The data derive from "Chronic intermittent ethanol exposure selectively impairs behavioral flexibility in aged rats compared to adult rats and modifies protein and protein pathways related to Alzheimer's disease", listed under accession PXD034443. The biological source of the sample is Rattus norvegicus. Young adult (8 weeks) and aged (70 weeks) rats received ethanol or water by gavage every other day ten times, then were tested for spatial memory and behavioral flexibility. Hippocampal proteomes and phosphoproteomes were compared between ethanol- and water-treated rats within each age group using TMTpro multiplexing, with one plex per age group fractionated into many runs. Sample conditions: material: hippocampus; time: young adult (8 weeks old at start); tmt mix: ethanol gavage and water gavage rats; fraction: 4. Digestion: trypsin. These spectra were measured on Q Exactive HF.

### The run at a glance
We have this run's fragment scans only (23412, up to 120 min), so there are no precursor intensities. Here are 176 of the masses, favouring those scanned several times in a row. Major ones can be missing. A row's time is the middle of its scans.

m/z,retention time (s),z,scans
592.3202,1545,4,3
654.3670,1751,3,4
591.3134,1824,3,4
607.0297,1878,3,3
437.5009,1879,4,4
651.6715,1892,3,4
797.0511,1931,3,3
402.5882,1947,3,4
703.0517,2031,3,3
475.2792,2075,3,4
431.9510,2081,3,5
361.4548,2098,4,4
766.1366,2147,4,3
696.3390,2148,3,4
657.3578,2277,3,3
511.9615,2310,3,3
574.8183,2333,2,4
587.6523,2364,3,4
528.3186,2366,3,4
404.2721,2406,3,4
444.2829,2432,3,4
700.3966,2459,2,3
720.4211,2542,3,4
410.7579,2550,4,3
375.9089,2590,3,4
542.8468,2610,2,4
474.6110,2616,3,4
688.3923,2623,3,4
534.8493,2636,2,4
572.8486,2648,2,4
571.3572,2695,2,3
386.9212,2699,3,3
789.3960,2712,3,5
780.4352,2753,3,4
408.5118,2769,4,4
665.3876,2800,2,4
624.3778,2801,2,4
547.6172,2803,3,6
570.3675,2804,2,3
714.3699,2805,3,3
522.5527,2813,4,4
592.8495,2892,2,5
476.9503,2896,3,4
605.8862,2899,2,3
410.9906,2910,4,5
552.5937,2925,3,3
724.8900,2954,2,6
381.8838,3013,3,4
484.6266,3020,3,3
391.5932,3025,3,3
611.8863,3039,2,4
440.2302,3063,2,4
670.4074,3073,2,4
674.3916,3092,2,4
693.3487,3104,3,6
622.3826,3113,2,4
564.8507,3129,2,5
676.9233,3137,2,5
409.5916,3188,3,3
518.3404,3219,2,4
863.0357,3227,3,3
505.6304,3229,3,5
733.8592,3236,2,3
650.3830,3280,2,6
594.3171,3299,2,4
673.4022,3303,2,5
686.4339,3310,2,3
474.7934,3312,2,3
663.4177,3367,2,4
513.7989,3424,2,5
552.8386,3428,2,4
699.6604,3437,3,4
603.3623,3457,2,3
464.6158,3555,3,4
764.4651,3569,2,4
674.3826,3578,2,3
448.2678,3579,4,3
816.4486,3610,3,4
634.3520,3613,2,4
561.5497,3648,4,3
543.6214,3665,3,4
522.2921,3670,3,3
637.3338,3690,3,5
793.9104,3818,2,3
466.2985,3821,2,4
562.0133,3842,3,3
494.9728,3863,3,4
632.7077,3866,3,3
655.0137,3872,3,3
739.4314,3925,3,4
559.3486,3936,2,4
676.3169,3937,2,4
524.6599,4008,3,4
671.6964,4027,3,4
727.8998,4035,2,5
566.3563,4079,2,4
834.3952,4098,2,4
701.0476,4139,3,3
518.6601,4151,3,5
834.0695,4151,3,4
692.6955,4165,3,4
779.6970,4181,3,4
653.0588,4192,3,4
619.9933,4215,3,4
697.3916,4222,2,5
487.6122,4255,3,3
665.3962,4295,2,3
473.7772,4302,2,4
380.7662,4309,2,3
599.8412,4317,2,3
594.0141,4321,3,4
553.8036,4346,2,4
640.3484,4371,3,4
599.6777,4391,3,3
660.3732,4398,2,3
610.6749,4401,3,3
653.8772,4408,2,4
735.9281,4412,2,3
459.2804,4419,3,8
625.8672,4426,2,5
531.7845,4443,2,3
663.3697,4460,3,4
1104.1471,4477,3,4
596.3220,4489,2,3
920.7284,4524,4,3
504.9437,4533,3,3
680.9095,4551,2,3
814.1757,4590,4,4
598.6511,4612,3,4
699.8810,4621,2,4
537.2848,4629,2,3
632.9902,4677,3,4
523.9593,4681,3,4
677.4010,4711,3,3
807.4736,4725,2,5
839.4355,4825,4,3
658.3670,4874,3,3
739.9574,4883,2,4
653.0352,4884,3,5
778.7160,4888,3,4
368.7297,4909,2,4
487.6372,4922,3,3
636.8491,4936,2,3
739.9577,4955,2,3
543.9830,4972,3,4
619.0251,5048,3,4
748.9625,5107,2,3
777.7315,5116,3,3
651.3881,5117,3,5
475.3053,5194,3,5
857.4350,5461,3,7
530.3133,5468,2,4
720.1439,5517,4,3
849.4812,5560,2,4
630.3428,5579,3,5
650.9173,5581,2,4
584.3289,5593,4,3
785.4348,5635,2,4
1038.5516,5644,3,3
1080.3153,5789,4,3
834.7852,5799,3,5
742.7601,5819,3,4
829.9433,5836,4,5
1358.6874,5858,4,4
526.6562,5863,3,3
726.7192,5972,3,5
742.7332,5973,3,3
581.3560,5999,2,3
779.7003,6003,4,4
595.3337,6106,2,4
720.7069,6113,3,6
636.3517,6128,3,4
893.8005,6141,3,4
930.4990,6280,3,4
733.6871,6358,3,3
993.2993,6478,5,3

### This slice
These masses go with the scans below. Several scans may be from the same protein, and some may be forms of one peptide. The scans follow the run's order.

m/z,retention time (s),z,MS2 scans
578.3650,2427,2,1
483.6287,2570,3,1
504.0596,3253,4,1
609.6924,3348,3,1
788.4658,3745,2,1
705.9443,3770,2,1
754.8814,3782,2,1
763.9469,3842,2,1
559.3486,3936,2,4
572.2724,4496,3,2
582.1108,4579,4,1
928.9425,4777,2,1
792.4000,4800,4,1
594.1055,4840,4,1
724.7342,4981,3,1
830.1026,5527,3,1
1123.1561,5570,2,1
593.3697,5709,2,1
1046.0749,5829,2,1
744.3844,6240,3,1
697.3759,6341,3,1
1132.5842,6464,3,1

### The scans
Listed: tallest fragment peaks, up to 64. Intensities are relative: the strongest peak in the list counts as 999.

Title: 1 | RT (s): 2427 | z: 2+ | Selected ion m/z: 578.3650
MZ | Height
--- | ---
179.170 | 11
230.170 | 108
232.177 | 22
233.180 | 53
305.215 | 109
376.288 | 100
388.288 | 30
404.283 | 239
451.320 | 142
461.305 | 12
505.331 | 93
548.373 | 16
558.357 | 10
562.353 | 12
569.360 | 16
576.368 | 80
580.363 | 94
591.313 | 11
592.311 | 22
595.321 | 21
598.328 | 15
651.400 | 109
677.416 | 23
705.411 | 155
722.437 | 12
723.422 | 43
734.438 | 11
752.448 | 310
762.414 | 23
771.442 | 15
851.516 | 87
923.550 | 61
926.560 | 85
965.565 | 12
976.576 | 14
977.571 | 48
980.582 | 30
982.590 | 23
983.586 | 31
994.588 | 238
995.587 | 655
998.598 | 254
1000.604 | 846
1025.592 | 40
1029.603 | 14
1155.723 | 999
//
Plausible peptides: unidentified

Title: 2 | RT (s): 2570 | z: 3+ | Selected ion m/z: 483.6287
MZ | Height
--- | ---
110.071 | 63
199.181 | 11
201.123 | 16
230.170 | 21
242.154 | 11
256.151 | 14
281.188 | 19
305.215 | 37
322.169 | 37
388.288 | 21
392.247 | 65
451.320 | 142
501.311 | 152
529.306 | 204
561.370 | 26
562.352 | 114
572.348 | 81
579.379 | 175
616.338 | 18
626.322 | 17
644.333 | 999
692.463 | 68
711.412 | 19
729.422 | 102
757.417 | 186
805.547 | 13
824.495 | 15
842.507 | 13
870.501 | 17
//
Plausible peptides:
1. (tmtpro)-SHDLIQK(tmtpro) (99%)
Peak identities:
| m/z | ion |
|---|---|
| 644.333 | b3 |
| 529.306 | b2 |
| 757.417 | b4 |
| 579.379 | y2 |
| 501.311 | a2 |
| 451.320 | y1 |
| 562.352 | y2-17 |
| 729.422 | a4 |
| 692.463 | y3 |
| 392.247 | b1 |
| 110.071 | imm. H |
| 305.215 | intact tag |
| 561.370 | y2-18 |
| 616.338 | a3 |
| 626.322 | b3-18 |
| 870.501 | b5 |
| 256.151 | b2-18^2 |
| 805.547 | y4 |
| 842.507 | a5 |

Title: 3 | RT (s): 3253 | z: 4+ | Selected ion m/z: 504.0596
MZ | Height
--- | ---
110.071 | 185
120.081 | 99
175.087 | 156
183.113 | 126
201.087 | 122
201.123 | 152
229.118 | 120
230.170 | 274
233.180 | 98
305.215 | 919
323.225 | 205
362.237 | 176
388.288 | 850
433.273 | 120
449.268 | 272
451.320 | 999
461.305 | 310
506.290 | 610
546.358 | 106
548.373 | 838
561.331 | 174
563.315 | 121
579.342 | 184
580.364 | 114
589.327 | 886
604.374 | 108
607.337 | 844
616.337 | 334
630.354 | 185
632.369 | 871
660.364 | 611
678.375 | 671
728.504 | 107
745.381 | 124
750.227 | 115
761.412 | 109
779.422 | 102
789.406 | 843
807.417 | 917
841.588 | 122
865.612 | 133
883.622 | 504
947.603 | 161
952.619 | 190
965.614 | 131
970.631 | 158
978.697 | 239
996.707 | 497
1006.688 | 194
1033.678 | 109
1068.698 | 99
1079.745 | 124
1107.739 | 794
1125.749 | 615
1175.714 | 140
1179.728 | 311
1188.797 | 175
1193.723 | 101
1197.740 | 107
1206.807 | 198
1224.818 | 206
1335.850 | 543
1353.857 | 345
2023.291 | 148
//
Plausible peptides:
1. (tmtpro)-GSGTAE(-h2o)VELK(tmtpro)K(tmtpro) (55%)
2. (tmtpro)-GSGTAEVE(-h2o)LK(tmtpro)K(tmtpro) (35%)
3. other (10%)
Peak identities, assuming the first:
| m/z | ion |
|---|---|
| 451.320 | y1 |
| 305.215 | intact tag |
| 589.327 | b4-18 |
| 607.337 | b4 |
| 789.406 | b6 |
| 1107.739 | y4-18 |
| 678.375 | b5 |
| 1125.749 | y4 |
| 660.364 | b5-18 |
| 506.290 | b3 |
| 1335.850 | y6 |
| 883.622 | y2 |
| 996.707 | y3 |
| 449.268 | b2 |
| 978.697 | y3-18 |
| 1224.818 | y5 |
| 1206.807 | y5-18 |
| 579.342 | a4 |
| 362.237 | b1 |
| 201.123 | int. VE-28 |
| 865.612 | y2-18 |
| 229.118 | int. VE |
| 761.412 | a6 |

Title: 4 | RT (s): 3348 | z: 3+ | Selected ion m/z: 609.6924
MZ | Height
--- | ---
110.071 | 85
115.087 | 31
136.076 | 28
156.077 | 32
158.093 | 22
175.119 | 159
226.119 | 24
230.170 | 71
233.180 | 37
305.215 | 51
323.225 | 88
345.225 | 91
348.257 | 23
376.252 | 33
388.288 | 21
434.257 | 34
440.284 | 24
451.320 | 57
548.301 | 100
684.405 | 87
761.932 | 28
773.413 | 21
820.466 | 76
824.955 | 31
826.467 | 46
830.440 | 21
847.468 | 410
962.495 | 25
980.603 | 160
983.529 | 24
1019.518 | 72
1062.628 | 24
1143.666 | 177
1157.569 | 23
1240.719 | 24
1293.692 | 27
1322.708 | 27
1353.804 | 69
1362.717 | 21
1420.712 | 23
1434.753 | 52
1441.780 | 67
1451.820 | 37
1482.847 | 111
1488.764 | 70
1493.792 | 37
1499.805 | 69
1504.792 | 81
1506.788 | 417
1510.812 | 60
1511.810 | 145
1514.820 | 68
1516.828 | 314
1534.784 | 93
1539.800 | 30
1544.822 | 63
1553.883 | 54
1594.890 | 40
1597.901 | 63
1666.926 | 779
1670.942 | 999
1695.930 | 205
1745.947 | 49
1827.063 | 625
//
Plausible peptides:
1. (tmtpro)-AK(tmtpro)GDYPLEAVR (99%)
Peak identities:
| m/z | ion |
|---|---|
| 1827.063 | parent |
| 847.468 | y7 |
| 1143.666 | b5 |
| 980.603 | b4 |
| 175.119 | y1 |
| 1482.847 | b8 |
| 345.225 | y3 |
| 684.405 | y6 |
| 1019.518 | y9 |
| 1353.804 | b7 |
| 1553.883 | b9 |
| 305.215 | intact tag |
| 1451.820 | y10 |
| 376.252 | b1 |
| 136.076 | imm. Y |
| 962.495 | y8 |
| 1240.719 | b6 |
| 348.257 | a1 |
| 158.093 | y1-17 |
| 830.440 | y7-17 |

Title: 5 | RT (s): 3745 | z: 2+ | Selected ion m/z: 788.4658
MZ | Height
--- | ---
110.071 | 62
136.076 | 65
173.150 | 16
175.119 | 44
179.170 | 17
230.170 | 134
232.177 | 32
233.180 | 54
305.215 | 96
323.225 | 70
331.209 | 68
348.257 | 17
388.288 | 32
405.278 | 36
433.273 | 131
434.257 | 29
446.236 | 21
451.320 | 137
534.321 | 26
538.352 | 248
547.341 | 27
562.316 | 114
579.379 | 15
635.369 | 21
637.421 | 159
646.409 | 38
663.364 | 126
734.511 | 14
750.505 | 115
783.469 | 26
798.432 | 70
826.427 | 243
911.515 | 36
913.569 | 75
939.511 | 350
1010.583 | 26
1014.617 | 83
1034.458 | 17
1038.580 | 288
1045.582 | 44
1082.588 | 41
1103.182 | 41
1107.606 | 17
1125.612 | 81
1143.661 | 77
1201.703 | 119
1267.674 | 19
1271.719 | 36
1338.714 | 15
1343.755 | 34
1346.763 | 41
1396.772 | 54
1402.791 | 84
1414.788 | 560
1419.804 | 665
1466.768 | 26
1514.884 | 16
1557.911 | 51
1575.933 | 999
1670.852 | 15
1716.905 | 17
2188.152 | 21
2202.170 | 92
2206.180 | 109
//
Plausible peptides:
1. (tmtpro)-QETYLVSK(tmtpro) (99%)
Peak identities:
| m/z | ion |
|---|---|
| 1575.933 | parent |
| 939.511 | b5 |
| 1038.580 | b6 |
| 538.352 | y2 |
| 826.427 | b4 |
| 637.421 | y3 |
| 451.320 | y1 |
| 433.273 | b1 |
| 663.364 | b3 |
| 750.505 | y4 |
| 562.316 | b2 |
| 305.215 | intact tag |
| 1014.617 | y6 |
| 1125.612 | b7 |
| 1143.661 | y7 |
| 913.569 | y5 |
| 798.432 | a4 |
| 136.076 | imm. Y |
| 405.278 | a1 |
| 911.515 | a5 |
| 1010.583 | a6 |
| 534.321 | a2 |
| 635.369 | a3 |
| 1107.606 | b7-18 |

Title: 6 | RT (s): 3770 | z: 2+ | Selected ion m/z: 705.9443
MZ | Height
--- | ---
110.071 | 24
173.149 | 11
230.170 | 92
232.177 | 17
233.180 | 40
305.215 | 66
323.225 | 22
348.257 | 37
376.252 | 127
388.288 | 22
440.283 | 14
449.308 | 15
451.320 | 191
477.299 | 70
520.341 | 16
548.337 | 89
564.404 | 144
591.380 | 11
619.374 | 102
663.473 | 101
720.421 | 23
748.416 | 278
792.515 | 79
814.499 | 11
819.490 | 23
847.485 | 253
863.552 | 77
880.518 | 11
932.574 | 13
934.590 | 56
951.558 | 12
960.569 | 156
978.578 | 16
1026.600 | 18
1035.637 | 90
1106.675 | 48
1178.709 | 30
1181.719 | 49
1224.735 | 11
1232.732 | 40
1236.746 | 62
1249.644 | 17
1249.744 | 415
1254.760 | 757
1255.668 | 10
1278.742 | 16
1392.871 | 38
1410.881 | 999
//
Plausible peptides:
1. (tmtpro)-ATAAEVLK(tmtpro) (99%)
Peak identities:
| m/z | ion |
|---|---|
| 1410.881 | parent |
| 748.416 | b5 |
| 847.485 | b6 |
| 451.320 | y1 |
| 960.569 | b7 |
| 564.404 | y2 |
| 376.252 | b1 |
| 619.374 | b4 |
| 663.473 | y3 |
| 1035.637 | y7 |
| 548.337 | b3 |
| 792.515 | y4 |
| 863.552 | y5 |
| 477.299 | b2 |
| 305.215 | intact tag |
| 934.590 | y6 |
| 348.257 | a1 |
| 720.421 | a5 |
| 819.490 | a6 |
| 520.341 | a3 |
| 449.308 | a2 |
| 932.574 | a7 |
| 591.380 | a4 |

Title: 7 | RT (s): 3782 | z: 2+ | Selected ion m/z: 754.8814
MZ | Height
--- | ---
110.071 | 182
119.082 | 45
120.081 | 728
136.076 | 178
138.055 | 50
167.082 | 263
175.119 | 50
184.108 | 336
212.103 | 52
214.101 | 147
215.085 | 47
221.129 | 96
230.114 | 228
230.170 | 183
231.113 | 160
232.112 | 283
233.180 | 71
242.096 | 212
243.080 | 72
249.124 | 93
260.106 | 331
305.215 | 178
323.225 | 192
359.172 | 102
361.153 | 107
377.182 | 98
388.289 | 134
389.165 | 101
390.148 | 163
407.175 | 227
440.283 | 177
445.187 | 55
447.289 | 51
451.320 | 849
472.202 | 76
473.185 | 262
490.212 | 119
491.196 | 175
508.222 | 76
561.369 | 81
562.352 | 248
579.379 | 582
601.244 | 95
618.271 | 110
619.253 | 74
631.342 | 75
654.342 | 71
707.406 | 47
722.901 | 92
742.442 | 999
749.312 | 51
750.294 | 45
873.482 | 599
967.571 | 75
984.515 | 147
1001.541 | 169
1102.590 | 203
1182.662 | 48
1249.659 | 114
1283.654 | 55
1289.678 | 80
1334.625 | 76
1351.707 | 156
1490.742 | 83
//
Plausible peptides:
1. QMFTQMYQK(tmtpro) (99%)
Peak identities:
| m/z | ion |
|---|---|
| 742.442 | y3 |
| 451.320 | y1 |
| 120.081 | imm. F |
| 873.482 | y4 |
| 579.379 | y2 |
| 260.106 | b2 |
| 232.112 | a2 |
| 562.352 | y2-17 |
| 230.114 | int. TQ |
| 407.175 | b3 |
| 242.096 | b2-18 |
| 1102.590 | y6 |
| 305.215 | intact tag |
| 136.076 | imm. Y |
| 491.196 | b4-17 |
| 1001.541 | y5 |
| 390.148 | b3-17 |
| 231.113 | int. FT-18 |
| 984.515 | y5-17 |
| 490.212 | b4-18 |
| 1249.659 | y7 |
| 618.271 | b5-18 |
| 361.153 | int. TQM |
| 359.172 | int. FTQ-18 |
| 389.165 | b3-18 |
| 377.182 | int. FTQ |
| 221.129 | int. FT-28 |
| 249.124 | int. FT |
| 561.369 | y2-18 |
| 508.222 | b4 |
| 619.253 | b5-17 |
| 243.080 | b2-17 |
| 212.103 | int. TQ-18 |
| 749.312 | b6-18 |
| 750.294 | b6-17 |

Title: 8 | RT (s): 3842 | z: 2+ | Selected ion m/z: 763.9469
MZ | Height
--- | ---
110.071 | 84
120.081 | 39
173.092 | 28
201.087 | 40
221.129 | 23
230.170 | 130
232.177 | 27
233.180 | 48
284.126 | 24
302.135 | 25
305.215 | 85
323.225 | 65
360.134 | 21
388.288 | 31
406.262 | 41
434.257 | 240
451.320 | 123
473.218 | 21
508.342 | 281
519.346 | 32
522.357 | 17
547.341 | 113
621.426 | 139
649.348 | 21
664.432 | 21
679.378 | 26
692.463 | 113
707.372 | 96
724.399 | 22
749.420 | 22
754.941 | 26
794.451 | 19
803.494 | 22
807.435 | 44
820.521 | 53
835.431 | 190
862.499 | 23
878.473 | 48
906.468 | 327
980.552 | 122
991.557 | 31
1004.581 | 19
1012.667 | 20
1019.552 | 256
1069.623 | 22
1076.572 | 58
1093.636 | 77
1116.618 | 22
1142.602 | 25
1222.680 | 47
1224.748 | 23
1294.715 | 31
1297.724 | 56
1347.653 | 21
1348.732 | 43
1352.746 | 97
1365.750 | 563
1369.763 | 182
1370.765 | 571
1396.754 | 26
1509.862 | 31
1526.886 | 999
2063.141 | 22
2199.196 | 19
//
Plausible peptides:
1. (tmtpro)-EIC(cam)QAIGK(tmtpro) (99%)
Peak identities:
| m/z | ion |
|---|---|
| 1526.886 | parent |
| 906.468 | b5 |
| 508.342 | y2 |
| 1019.552 | b6 |
| 434.257 | b1 |
| 835.431 | b4 |
| 621.426 | y3 |
| 451.320 | y1 |
| 980.552 | y6 |
| 692.463 | y4 |
| 547.341 | b2 |
| 707.372 | b3 |
| 305.215 | intact tag |
| 1093.636 | y7 |
| 1076.572 | b7 |
| 820.521 | y5 |
| 878.473 | a5 |
| 807.435 | a4 |
| 406.262 | a1 |
| 519.346 | a2 |
| 991.557 | a6 |
| 679.378 | a3 |
| 754.941 | parent-18^2 |
| 803.494 | y5-17 |
| 473.218 | int. IC(cam)QA |
| 360.134 | int. C(cam)QA |

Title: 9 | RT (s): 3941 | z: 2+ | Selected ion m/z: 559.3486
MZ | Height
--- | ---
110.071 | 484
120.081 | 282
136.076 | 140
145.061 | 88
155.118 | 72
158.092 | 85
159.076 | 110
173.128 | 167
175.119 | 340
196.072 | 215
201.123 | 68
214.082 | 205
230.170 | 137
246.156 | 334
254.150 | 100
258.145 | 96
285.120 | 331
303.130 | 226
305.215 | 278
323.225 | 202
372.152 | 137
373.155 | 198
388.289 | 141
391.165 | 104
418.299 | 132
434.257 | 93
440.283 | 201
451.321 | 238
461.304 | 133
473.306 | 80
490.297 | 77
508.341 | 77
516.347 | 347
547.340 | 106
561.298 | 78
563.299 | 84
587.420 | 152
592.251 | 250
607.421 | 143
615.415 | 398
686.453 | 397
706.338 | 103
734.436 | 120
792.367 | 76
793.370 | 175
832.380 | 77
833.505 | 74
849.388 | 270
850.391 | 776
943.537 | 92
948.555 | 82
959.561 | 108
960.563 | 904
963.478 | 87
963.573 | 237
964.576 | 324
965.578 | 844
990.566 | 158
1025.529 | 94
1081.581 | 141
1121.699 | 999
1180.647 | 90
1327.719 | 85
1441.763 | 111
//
Plausible peptides: no confident match

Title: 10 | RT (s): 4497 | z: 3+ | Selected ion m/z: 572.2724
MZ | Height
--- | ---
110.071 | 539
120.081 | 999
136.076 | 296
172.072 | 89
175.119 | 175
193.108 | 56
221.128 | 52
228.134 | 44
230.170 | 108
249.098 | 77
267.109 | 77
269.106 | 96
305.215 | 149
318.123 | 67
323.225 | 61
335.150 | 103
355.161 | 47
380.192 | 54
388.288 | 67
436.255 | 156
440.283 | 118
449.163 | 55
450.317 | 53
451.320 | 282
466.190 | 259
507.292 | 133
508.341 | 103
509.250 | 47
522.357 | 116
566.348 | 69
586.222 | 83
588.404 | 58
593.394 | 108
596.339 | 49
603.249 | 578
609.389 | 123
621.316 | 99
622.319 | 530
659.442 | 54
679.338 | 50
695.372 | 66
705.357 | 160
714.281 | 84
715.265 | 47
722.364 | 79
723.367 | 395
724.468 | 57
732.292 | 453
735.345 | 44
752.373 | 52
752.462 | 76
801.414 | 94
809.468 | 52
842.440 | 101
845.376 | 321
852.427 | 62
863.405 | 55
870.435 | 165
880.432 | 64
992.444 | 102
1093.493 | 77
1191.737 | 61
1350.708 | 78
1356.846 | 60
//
Plausible peptides:
1. (tmtpro)-MADTFLEHMC(cam)R (99%)
Peak identities:
| m/z | ion |
|---|---|
| 120.081 | imm. F |
| 603.249 | y4 |
| 110.071 | imm. H |
| 622.319 | b3 |
| 732.292 | y5 |
| 723.367 | b4 |
| 845.376 | y6 |
| 466.190 | y3 |
| 175.119 | y1 |
| 870.435 | b5 |
| 705.357 | b4-18 |
| 436.255 | b1 |
| 305.215 | intact tag |
| 507.292 | b2 |
| 335.150 | y2 |
| 992.444 | y7 |
| 842.440 | a5 |
| 269.106 | int. HM |
| 714.281 | y5-18 |
| 586.222 | y4-17 |
| 249.098 | int. EH-18 |
| 1093.493 | y8 |
| 267.109 | int. EH |
| 318.123 | y2-17 |
| 695.372 | a4 |
| 852.427 | b5-18 |
| 449.163 | y3-17 |
| 380.192 | int. LEH |
| 715.265 | y5-17 |

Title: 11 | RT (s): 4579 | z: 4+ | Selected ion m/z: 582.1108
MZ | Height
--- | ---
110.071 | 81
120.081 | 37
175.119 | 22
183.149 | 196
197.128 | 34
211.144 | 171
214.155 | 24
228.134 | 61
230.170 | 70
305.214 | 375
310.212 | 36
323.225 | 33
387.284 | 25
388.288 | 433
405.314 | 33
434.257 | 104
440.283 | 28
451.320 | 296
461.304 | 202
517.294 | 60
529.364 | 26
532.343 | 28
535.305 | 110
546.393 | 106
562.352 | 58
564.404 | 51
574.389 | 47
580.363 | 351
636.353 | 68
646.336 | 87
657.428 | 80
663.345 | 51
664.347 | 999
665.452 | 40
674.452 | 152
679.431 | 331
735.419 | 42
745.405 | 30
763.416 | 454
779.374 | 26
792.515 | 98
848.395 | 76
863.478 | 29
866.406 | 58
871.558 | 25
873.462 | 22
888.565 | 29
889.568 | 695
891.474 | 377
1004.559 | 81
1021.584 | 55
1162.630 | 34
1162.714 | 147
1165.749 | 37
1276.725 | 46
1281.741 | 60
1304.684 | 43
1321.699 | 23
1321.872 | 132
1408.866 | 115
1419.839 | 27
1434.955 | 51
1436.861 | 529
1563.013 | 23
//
Plausible peptides:
1. (tmtpro)-ETEVQLK(tmtpro)PLVEK(tmtpro) (99%)
Peak identities:
| m/z | ion |
|---|---|
| 664.347 | b3 |
| 889.568 | y5 |
| 1436.861 | b7 |
| 763.416 | b4 |
| 891.474 | b5 |
| 305.214 | intact tag |
| 580.363 | y2 |
| 679.431 | y3 |
| 451.320 | y1 |
| 183.149 | int. PL-28 |
| 211.144 | int. PL |
| 674.452 | int. QLK(tmtpro) |
| 1321.872 | y6 |
| 1408.866 | a7 |
| 535.305 | b2 |
| 546.393 | int. LK(tmtpro) |
| 434.257 | b1 |
| 792.515 | y4 |
| 646.336 | b3-18 |
| 1004.559 | b6 |
| 636.353 | a3 |
| 228.134 | int. VQ |
| 517.294 | b2-18 |
| 562.352 | y2-18 |
| 1434.955 | y7 |
| 735.419 | a4 |
| 310.212 | int. PLV |
| 745.405 | b4-18 |
| 863.478 | a5 |
| 1419.839 | b7-17 |
| 871.558 | y5-18 |
| 1563.013 | y8 |
| 873.462 | b5-18 |

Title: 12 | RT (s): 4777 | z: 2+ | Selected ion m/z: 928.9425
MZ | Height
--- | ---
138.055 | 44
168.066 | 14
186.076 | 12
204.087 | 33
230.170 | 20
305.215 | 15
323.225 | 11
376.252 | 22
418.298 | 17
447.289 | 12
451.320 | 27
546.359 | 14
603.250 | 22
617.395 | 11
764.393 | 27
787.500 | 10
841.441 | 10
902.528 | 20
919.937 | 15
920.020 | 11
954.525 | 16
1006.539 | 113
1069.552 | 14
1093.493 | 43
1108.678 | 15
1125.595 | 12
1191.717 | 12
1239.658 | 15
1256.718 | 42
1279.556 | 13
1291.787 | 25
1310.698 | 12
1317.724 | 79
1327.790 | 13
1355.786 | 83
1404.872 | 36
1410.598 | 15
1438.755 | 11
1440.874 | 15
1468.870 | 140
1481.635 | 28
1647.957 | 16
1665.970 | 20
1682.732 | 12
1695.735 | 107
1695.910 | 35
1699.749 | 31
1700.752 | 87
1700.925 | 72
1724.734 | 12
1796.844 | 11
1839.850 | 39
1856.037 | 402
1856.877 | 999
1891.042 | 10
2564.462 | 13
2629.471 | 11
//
Relative to scan 10, the neutral mass is about 142.08 Da heavier. The peaks in common include scan 10's y4 and y8. Shifted by that mass: scan 10's b3 to 764.393 (b5 here).
Plausible peptides:
1. (tmtpro)-AAMADTFLEHMC(cam)R (90%)
Peak identities:
| m/z | ion |
|---|---|
| 1856.877 | parent |
| 1093.493 | y8 |
| 1481.635 | y12 |
| 764.393 | b5 |
| 376.252 | b1 |
| 603.250 | y4 |
| 305.215 | intact tag |
| 919.937 | parent-18^2 |
| 1410.598 | y11 |
| 1279.556 | y10 |
| 1125.595 | b8 |
| 447.289 | b2 |

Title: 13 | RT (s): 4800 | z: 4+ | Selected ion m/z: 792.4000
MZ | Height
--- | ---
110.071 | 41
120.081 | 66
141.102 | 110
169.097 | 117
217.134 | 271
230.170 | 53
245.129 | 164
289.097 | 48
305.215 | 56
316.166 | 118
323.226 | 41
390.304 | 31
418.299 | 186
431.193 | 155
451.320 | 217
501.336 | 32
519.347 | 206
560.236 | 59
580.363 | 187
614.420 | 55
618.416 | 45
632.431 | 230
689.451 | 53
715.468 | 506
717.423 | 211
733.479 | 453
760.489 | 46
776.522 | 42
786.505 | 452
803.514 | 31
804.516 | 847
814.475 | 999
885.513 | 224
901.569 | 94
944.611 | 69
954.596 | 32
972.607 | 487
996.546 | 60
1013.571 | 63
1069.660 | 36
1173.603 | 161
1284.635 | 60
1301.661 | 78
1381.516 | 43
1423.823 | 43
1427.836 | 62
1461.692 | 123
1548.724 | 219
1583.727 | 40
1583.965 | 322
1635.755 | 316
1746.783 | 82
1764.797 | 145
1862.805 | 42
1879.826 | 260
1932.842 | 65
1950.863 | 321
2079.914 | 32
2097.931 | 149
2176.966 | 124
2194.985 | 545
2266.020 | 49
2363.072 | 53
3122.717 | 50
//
Plausible peptides:
1. (tmtpro)-LTLTAPAPFADESSC(cam)QC(cam)QAPHEK(tmtpro) (99%)
Peak identities:
| m/z | ion |
|---|---|
| 814.475 | y4 |
| 804.516 | b5 |
| 2194.985 | y16 |
| 715.468 | b4-18 |
| 972.607 | b7 |
| 733.479 | b4 |
| 786.505 | b5-18 |
| 1950.863 | y14 |
| 1635.755 | y11 |
| 217.134 | int. PF-28 |
| 1879.826 | y13 |
| 632.431 | b3 |
| 885.513 | y5 |
| 1548.724 | y10 |
| 451.320 | y1 |
| 717.423 | y3 |
| 519.347 | b2 |
| 580.363 | y2 |
| 418.299 | b1 |
| 245.129 | int. PF |
| 1173.603 | y7 |
| 431.193 | int. PFAD |
| 2097.931 | y15 |
| 1764.797 | y12 |
| 2176.966 | y16-18 |
| 1461.692 | y9 |
| 316.166 | int. APF |
| 169.097 | int. AP |
| 141.102 | int. AP-28 |
| 901.569 | b6 |
| 1746.783 | y12-18 |
| 1301.661 | y8 |
| 944.611 | a7 |
| 120.081 | imm. F |
| 1932.842 | y14-18 |
| 1013.571 | y6 |
| 1284.635 | y8-17 |
| 996.546 | y6-17 |
| 560.236 | int. PFADE |
| 305.215 | intact tag |
| 614.420 | b3-18 |
| 2363.072 | y18 |
| 2266.020 | y17 |
| 289.097 | int. C(cam)Q |
| 1862.805 | y13-17 |
| 776.522 | a5 |
| 110.071 | imm. H |
| 1069.660 | b8 |
| 954.596 | b7-18 |
| 2079.914 | y15-18 |
| 501.336 | b2-18 |
| 390.304 | a1 |

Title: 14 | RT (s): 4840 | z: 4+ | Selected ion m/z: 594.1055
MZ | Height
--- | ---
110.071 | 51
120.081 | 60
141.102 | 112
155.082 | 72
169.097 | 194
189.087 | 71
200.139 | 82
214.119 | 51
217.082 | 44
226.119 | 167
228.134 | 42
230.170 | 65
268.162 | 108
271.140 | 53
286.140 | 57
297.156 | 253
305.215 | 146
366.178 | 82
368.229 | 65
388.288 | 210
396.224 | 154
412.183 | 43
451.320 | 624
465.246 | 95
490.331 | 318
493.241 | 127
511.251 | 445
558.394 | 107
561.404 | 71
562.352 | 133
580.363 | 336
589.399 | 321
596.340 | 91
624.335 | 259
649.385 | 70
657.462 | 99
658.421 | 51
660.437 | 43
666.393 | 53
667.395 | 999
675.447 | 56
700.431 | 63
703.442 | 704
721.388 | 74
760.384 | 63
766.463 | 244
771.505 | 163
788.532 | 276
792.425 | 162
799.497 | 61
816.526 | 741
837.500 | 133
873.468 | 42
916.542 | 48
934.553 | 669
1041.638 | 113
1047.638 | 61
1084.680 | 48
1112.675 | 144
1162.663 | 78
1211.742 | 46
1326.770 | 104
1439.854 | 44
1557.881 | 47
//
Plausible peptides:
1. K(tmtpro)GVNLPGAAVDLPAVSEK(tmtpro) (80%)
2. (tmtpro)-KGVNLPGAAVDLPAVSEK(tmtpro) (15%)
Peak identities, assuming the first:
| m/z | ion |
|---|---|
| 667.395 | y3 |
| 816.526 | b5 |
| 703.442 | b4 |
| 934.553 | y6 |
| 451.320 | y1 |
| 511.251 | int. PGAAVD |
| 580.363 | y2 |
| 589.399 | b3 |
| 490.331 | b2 |
| 788.532 | a5 |
| 297.156 | int. PGAA |
| 766.463 | y4 |
| 169.097 | int. PA |
| 226.119 | int. PGA |
| 396.224 | int. PGAAV |
| 305.215 | intact tag |
| 1112.675 | b9 |
| 837.500 | y5 |
| 562.352 | y2-18 |
| 1041.638 | b8 |
| 141.102 | int. PA-28 |
| 1326.770 | b11 |
| 200.139 | int. NL-28 |
| 1162.663 | y8 |
| 155.082 | int. PG |
| 189.087 | int. SE-28 |
| 561.404 | a3 |
| 649.385 | y3-18 |
| 799.497 | b5-17 |
| 1047.638 | y7 |
| 286.140 | int. AVD |
| 675.447 | a4 |
| 271.140 | int. GVN |
| 214.119 | int. VN |
| 916.542 | y6-18 |
| 1084.680 | a9 |
| 1557.881 | y13 |
| 1211.742 | b10 |
| 1439.854 | b12 |
| 217.082 | int. SE |
| 228.134 | int. NL |

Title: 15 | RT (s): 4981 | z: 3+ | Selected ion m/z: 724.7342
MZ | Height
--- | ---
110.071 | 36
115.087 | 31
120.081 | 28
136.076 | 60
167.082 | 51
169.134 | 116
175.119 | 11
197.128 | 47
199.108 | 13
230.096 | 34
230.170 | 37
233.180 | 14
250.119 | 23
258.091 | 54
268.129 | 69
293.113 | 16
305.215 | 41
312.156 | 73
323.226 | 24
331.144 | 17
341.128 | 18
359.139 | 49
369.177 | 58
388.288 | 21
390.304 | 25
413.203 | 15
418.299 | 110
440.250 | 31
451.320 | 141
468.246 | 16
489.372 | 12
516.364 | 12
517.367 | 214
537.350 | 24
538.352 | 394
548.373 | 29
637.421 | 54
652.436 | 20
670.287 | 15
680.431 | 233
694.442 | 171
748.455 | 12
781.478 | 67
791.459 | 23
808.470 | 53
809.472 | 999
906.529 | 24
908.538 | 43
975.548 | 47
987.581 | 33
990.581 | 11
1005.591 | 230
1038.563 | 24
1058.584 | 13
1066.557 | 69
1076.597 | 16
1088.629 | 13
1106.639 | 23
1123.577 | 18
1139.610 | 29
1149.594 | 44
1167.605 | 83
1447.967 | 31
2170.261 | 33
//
Plausible peptides:
1. (tmtpro)-LVYEPC(cam)TPVDGVSK(tmtpro) (99%)
Peak identities:
| m/z | ion |
|---|---|
| 809.472 | b4 |
| 538.352 | y2 |
| 680.431 | b3 |
| 1005.591 | y7 |
| 517.367 | b2 |
| 694.442 | y4 |
| 451.320 | y1 |
| 169.134 | int. PV-28 |
| 418.299 | b1 |
| 1167.605 | b7 |
| 312.156 | int. PVD |
| 1066.557 | b6 |
| 781.478 | a4 |
| 136.076 | imm. Y |
| 369.177 | int. PVDG |
| 637.421 | y3 |
| 258.091 | int. PC(cam) |
| 359.139 | int. PC(cam)T |
| 197.128 | int. PV |
| 1149.594 | b7-18 |
| 908.538 | y6 |
| 305.215 | intact tag |
| 230.096 | int. PC(cam)-28 |
| 987.581 | y7-18 |
| 1139.610 | a7 |
| 390.304 | a1 |
| 906.529 | b5 |
| 1038.563 | a6 |
| 1106.639 | y8 |
| 791.459 | b4-18 |
| 652.436 | a3 |
| 341.128 | int. PC(cam)T-18 |
| 293.113 | int. YE |
| 468.246 | int. PVDGV |
| 670.287 | int. PC(cam)TPVD |
| 413.203 | int. TPVD |
| 199.108 | int. TP |
| 1088.629 | y8-18 |
| 489.372 | a2 |

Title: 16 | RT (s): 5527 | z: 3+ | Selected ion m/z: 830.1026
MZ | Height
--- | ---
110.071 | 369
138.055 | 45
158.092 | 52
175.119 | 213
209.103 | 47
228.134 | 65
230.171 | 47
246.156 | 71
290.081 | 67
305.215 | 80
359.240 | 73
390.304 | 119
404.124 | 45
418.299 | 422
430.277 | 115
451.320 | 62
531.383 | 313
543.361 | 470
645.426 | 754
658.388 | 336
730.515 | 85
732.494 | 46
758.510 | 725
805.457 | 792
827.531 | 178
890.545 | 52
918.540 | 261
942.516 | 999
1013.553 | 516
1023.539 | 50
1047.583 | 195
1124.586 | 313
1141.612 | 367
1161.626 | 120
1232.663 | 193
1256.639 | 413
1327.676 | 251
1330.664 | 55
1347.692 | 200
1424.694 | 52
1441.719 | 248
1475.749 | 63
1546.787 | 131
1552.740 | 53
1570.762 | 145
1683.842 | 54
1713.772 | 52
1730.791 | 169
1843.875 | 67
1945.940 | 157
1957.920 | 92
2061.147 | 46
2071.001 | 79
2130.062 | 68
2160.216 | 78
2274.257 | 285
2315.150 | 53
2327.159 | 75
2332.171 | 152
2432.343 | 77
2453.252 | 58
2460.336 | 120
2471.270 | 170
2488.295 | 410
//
Plausible peptides:
1. (tmtpro)-IINLC(cam)ENADQAHFDLALAR (99%)
Peak identities:
| m/z | ion |
|---|---|
| 942.516 | y8 |
| 805.457 | y7 |
| 645.426 | b3 |
| 758.510 | b4 |
| 1013.553 | y9 |
| 543.361 | y5 |
| 418.299 | b1 |
| 1256.639 | y11 |
| 2488.295 | parent |
| 110.071 | imm. H |
| 1141.612 | y10 |
| 658.388 | y6 |
| 531.383 | b2 |
| 1124.586 | y10-17 |
| 918.540 | b5 |
| 1327.676 | y12 |
| 1441.719 | y13 |
| 175.119 | y1 |
| 1347.692 | b9 |
| 1047.583 | b6 |
| 1232.663 | b8 |
| 1730.791 | y15 |
| 1945.940 | b14 |
| 1570.762 | y14 |
| 1546.787 | b11 |
| 1161.626 | b7 |
| 390.304 | a1 |
| 430.277 | y4 |
| 1957.920 | y17 |
| 730.515 | a4 |
| 305.215 | intact tag |
| 2071.001 | y18 |
| 359.240 | y3 |
| 246.156 | y2 |
| 2130.062 | b16 |
| 290.081 | int. C(cam)E |
| 1843.875 | y16 |
| 228.134 | int. IN |
| 1475.749 | b10 |
| 1330.664 | b9-17 |
| 1683.842 | b12 |
| 1552.740 | y14-18 |
| 890.545 | a5 |
| 158.092 | y1-17 |
| 1713.772 | y15-17 |
| 1424.694 | y13-17 |
| 209.103 | int. AH |
| 404.124 | int. C(cam)EN |

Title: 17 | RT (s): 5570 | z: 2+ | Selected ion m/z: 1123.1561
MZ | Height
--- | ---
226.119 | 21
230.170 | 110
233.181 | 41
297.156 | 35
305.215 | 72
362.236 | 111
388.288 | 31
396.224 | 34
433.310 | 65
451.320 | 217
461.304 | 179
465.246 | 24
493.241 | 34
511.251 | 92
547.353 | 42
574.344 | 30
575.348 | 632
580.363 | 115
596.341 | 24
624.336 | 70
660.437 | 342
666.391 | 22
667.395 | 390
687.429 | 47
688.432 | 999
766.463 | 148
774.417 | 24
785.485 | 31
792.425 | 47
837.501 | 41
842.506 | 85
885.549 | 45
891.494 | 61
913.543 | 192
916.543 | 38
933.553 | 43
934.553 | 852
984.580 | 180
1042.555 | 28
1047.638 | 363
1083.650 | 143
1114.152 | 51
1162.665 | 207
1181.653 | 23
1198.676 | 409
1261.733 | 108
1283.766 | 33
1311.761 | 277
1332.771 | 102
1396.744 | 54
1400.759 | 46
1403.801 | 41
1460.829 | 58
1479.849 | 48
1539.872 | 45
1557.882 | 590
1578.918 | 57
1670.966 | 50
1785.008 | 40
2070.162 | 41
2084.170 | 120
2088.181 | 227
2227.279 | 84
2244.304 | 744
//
Plausible peptides:
1. (tmtpro)-GVNLPGAAVDLPAVSEK(tmtpro) (99%)
Peak identities:
| m/z | ion |
|---|---|
| 688.432 | b4 |
| 934.553 | y6 |
| 575.348 | b3 |
| 1557.882 | y13 |
| 1198.676 | b10 |
| 667.395 | y3 |
| 1047.638 | y7 |
| 660.437 | a4 |
| 1311.761 | b11 |
| 451.320 | y1 |
| 1162.665 | y8 |
| 913.543 | b7 |
| 984.580 | b8 |
| 461.304 | b2 |
| 766.463 | y4 |
| 1083.650 | b9 |
| 580.363 | y2 |
| 362.236 | b1 |
| 1261.733 | y9 |
| 1332.771 | y10 |
| 511.251 | int. PGAAVD |
| 842.506 | b6 |
| 305.215 | intact tag |
| 433.310 | a2 |
| 1460.829 | y12 |
| 1578.918 | b14 |
| 1114.152 | parent-18^2 |
| 1670.966 | y14 |
| 1479.849 | b13 |
| 885.549 | a7 |
| 1539.872 | y13-18 |
| 547.353 | a3 |
| 837.501 | y5 |
| 1403.801 | y11 |
| 1785.008 | y15 |
| 916.543 | y6-18 |
| 297.156 | int. PGAA |
| 396.224 | int. PGAAV |
| 1283.766 | a11 |
| 785.485 | b5 |
| 1181.653 | b10-17 |
| 226.119 | int. PGA |

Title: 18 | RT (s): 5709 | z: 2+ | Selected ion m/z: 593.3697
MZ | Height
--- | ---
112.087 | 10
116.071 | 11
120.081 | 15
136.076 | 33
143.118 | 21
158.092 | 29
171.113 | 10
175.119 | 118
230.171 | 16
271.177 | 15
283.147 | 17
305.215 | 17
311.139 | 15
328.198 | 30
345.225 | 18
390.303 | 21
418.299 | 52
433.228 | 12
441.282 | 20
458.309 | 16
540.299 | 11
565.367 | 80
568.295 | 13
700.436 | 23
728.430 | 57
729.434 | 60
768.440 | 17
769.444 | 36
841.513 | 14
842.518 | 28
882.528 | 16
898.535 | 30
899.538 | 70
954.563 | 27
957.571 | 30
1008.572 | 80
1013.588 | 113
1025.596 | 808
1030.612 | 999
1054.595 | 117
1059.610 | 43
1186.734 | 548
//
Plausible peptides:
1. (tmtpro)-IFYIGLR (80%)
2. (tmtpro)-LFYLGIR (15%)
Peak identities, assuming the first:
| m/z | ion |
|---|---|
| 175.119 | y1 |
| 565.367 | b2 |
| 728.430 | b3 |
| 418.299 | b1 |
| 136.076 | imm. Y |
| 328.198 | y3-17 |
| 898.535 | b5 |
| 158.092 | y1-17 |
| 700.436 | a3 |
| 390.303 | a1 |
| 441.282 | y4-17 |
| 345.225 | y3 |
| 305.215 | intact tag |
| 768.440 | y6 |
| 458.309 | y4 |
| 271.177 | y2-17 |
| 120.081 | imm. F |
| 841.513 | b4 |
| 112.087 | imm. R-17 |

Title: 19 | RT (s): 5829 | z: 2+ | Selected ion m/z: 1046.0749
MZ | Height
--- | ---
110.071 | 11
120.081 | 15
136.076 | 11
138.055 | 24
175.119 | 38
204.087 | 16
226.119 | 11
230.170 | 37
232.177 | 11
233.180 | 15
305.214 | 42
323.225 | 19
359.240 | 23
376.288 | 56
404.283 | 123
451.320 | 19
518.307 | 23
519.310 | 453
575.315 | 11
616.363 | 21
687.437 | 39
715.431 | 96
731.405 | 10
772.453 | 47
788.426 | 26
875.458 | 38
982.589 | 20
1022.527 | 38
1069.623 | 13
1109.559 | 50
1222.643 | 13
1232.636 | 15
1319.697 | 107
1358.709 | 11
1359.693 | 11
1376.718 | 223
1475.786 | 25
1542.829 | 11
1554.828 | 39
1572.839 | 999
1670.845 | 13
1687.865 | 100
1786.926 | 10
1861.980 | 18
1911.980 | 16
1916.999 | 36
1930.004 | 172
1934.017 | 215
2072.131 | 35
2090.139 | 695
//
Plausible peptides:
1. (tmtpro)-VDPVGPLSFSGGVSELAR (99%)
Peak identities:
| m/z | ion |
|---|---|
| 1572.839 | y16 |
| 519.310 | b2 |
| 1376.718 | y14 |
| 404.283 | b1 |
| 1319.697 | y13 |
| 1687.865 | y17 |
| 715.431 | b4 |
| 376.288 | a1 |
| 1109.559 | y11 |
| 772.453 | b5 |
| 305.214 | intact tag |
| 687.437 | a4 |
| 1554.828 | y16-18 |
| 875.458 | y9 |
| 1022.527 | y10 |
| 175.119 | y1 |
| 788.426 | y8 |
| 1475.786 | y15 |
| 359.240 | y3 |
| 616.363 | b3 |
| 982.589 | b7 |
| 120.081 | imm. F |
| 1222.643 | y12 |
| 1670.845 | y17-17 |
| 1069.623 | b8 |
| 575.315 | y5 |
| 1359.693 | y14-17 |
| 1358.709 | y14-18 |
| 731.405 | y7 |

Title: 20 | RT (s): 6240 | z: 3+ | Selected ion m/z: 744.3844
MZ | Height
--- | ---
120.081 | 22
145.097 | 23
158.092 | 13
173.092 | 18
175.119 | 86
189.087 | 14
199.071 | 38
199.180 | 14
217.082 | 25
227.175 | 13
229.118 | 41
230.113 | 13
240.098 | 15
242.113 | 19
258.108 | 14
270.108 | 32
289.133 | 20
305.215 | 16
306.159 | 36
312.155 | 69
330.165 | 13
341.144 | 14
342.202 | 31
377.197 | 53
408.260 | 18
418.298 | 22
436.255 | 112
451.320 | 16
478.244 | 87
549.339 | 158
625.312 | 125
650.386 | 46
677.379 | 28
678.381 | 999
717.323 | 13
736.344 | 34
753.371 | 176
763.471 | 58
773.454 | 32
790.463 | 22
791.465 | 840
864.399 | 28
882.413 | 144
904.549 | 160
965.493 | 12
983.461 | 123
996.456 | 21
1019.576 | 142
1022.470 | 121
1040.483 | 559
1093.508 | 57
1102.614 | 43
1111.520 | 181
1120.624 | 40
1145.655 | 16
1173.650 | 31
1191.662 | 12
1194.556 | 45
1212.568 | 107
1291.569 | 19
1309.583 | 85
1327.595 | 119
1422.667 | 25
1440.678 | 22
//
Plausible peptides:
1. (tmtpro)-MLEILDTAGTEQFTAMR (99%)
Peak identities:
| m/z | ion |
|---|---|
| 678.381 | b3 |
| 791.465 | b4 |
| 1040.483 | y9 |
| 1111.520 | y10 |
| 753.371 | y6 |
| 904.549 | b5 |
| 549.339 | b2 |
| 882.413 | y7 |
| 1019.576 | b6 |
| 625.312 | y5 |
| 983.461 | y8 |
| 1022.470 | y9-18 |
| 1327.595 | y12 |
| 436.255 | b1 |
| 1212.568 | y11 |
| 478.244 | y4 |
| 175.119 | y1 |
| 1309.583 | y12-18 |
| 312.155 | int. LDT-18 |
| 763.471 | a4 |
| 1093.508 | y10-18 |
| 377.197 | y3 |
| 650.386 | a3 |
| 1194.556 | y11-18 |
| 1102.614 | b7-18 |
| 229.118 | int. LD |
| 1120.624 | b7 |
| 199.071 | int. DT-18 |
| 306.159 | y2 |
| 736.344 | y6-17 |
| 773.454 | b4-18 |
| 342.202 | int. ILD |
| 1173.650 | b8-18 |
| 864.399 | y7-18 |
| 217.082 | int. DT |
| 1422.667 | y13-18 |
| 145.097 | int. TA-28 |
| 120.081 | imm. F |
| 1440.678 | y13 |
| 289.133 | y2-17 |
| 408.260 | a1 |
| 173.092 | int. TA |
| 305.215 | intact tag |
| 240.098 | int. EQ-18 |
| 258.108 | int. EQ |
| 199.180 | int. IL-28 |
| 189.087 | int. DT-28 |
| 330.165 | int. LDT |
| 158.092 | y1-17 |
| 230.113 | int. TAG |
| 227.175 | int. IL |
| 1191.662 | b8 |

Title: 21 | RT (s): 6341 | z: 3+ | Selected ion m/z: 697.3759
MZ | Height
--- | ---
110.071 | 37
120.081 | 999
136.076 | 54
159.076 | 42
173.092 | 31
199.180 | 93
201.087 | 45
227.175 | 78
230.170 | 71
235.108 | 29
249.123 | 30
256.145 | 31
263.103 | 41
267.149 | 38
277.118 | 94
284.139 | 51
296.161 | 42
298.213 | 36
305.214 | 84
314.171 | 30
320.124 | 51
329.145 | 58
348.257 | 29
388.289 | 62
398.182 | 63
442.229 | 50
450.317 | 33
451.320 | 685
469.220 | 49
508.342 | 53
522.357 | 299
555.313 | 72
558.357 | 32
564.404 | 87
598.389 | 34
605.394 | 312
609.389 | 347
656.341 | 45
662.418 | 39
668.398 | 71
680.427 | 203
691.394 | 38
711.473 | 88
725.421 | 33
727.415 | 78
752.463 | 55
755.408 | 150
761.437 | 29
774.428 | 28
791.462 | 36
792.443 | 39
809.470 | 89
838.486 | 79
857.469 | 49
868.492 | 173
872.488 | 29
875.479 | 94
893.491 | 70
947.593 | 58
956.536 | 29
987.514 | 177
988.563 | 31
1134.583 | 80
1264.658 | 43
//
Plausible peptides:
1. LLAEQLGFDFFEASAK(tmtpro) (99%)
Peak identities:
| m/z | ion |
|---|---|
| 120.081 | imm. F |
| 451.320 | y1 |
| 609.389 | y3 |
| 522.357 | y2 |
| 680.427 | y4 |
| 987.514 | b9 |
| 277.118 | int. FE |
| 199.180 | a2 |
| 809.470 | y5 |
| 305.214 | intact tag |
| 1134.583 | b10 |
| 227.175 | b2 |
| 555.313 | b5 |
| 668.398 | b6 |
| 329.145 | int. AEQ |
| 320.124 | int. GFD |
| 442.229 | int. LAEQ |
| 201.087 | int. AE |
| 159.076 | int. AS |
| 296.161 | int. LAE-18 |
| 263.103 | int. FD |
| 792.443 | y5-17 |
| 662.418 | y4-18 |
| 791.462 | y5-18 |
| 298.213 | b3 |
| 725.421 | b7 |
| 173.092 | int. AE-28 |
| 249.123 | int. FE-28 |
| 314.171 | int. LAE |
| 235.108 | int. FD-28 |
| 872.488 | b8 |
| 956.536 | y6 |

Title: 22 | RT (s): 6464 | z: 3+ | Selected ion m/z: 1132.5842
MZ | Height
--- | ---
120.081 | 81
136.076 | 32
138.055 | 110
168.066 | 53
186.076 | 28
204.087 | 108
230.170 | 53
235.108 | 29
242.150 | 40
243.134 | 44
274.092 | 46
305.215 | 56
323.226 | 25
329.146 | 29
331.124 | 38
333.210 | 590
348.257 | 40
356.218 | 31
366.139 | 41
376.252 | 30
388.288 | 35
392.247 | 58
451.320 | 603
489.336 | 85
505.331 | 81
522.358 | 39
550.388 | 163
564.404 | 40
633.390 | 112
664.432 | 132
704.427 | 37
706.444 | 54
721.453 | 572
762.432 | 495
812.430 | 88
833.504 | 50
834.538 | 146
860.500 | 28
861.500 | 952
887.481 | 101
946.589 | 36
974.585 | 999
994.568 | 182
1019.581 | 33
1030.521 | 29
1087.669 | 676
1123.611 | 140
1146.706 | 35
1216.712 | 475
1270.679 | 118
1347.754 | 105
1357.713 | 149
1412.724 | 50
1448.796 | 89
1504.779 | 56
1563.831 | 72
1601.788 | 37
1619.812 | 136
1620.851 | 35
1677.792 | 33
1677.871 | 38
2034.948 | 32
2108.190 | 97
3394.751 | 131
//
Plausible peptides:
1. (tmtpro)-SIQEVLIEMTDGGVDFSFEC(cam)IGNVK(tmtpro) (99%)
Peak identities:
| m/z | ion |
|---|---|
| 974.585 | b6 |
| 861.500 | b5 |
| 1087.669 | b7 |
| 451.320 | y1 |
| 721.453 | y4 |
| 762.432 | b4 |
| 1216.712 | b8 |
| 994.568 | y6 |
| 550.388 | y2 |
| 1357.713 | y9 |
| 834.538 | y5 |
| 1123.611 | y7 |
| 1619.812 | y11 |
| 664.432 | y3 |
| 1270.679 | y8 |
| 633.390 | b3 |
| 1347.754 | b9 |
| 1448.796 | b10 |
| 120.081 | imm. F |
| 505.331 | b2 |
| 1563.831 | b11 |
| 392.247 | b1 |
| 305.215 | intact tag |
| 1504.779 | y10 |
| 833.504 | a5 |
| 243.134 | int. IE |
| 242.150 | int. IQ |
| 1677.871 | b13 |
| 331.124 | int. TDGG |
| 704.427 | y4-17 |
| 1601.788 | y11-18 |
| 946.589 | a6 |
| 1620.851 | b12 |
| 356.218 | int. LIE |
| 235.108 | int. FS |
| 329.146 | int. DGGV |

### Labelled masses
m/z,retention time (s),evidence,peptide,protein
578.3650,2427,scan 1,not assigned,-
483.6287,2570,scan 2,(tmtpro)-SHDLIQK(tmtpro),Pcyt1b
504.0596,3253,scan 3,(tmtpro)-GSGTAE(-h2o)VELK(tmtpro)K(tmtpro) (site uncertain),Pkm
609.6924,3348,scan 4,(tmtpro)-AK(tmtpro)GDYPLEAVR,Pkm
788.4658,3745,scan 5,(tmtpro)-QETYLVSK(tmtpro),Dmxl1
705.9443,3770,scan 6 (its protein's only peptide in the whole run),(tmtpro)-ATAAEVLK(tmtpro),Etl4 (rests on one peptide)
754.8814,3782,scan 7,QMFTQMYQK(tmtpro),Anxa7
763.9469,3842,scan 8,(tmtpro)-EIC(cam)QAIGK(tmtpro),Heatr5b
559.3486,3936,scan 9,not assigned,-
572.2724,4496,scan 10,(tmtpro)-MADTFLEHMC(cam)R,Pkm
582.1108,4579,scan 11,(tmtpro)-ETEVQLK(tmtpro)PLVEK(tmtpro),Jakmip1
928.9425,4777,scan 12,(tmtpro)-AAMADTFLEHMC(cam)R,Pkm
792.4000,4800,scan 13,(tmtpro)-LTLTAPAPFADESSC(cam)QC(cam)QAPHEK(tmtpro),Pcyt1b
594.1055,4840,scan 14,K(tmtpro)GVNLPGAAVDLPAVSEK(tmtpro) (site uncertain),Pkm
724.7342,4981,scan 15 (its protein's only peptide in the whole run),(tmtpro)-LVYEPC(cam)TPVDGVSK(tmtpro),Sdk2 (rests on one peptide)
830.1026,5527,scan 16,(tmtpro)-IINLC(cam)ENADQAHFDLALAR,Heatr5b
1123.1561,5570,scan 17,(tmtpro)-GVNLPGAAVDLPAVSEK(tmtpro),Pkm
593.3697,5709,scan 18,(tmtpro)-IFYIGLR (I or L uncertain),Pithd1
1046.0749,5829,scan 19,(tmtpro)-VDPVGPLSFSGGVSELAR,Dmxl1
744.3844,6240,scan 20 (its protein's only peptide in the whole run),(tmtpro)-MLEILDTAGTEQFTAMR,Rap1a (or a close relative) (rests on one peptide)
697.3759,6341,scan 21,LLAEQLGFDFFEASAK(tmtpro),Rab3b
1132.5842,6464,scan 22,(tmtpro)-SIQEVLIEMTDGGVDFSFEC(cam)IGNVK(tmtpro),Adh5

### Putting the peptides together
- Scans 2 and 13: 2 peptides of Choline-phosphate cytidylyltransferase B (Pcyt1b, Q9QZC4). These scans cover residues 39-61 and 271-277 of its 369 residues.
- Scans 3, 4, 10, 12, 14 and 17: 6 peptides of Pyruvate kinase PKM (Pkm, P11980). These scans cover residues 20-32, 126-136, 207-224 and 366-376 of its 531 residues.
- Scans 5 and 19: 2 peptides of DmX-like protein 1 (Dmxl1, A0A8I5ZU67). These scans cover residues 710-727 and 1121-1128 of its 3064 residues.
- Scans 8 and 16: 2 peptides of HEAT repeat containing 5B (Heatr5b, A0ABK0LGW6). These scans cover residues 388-395 and 1266-1284 of its 2078 residues.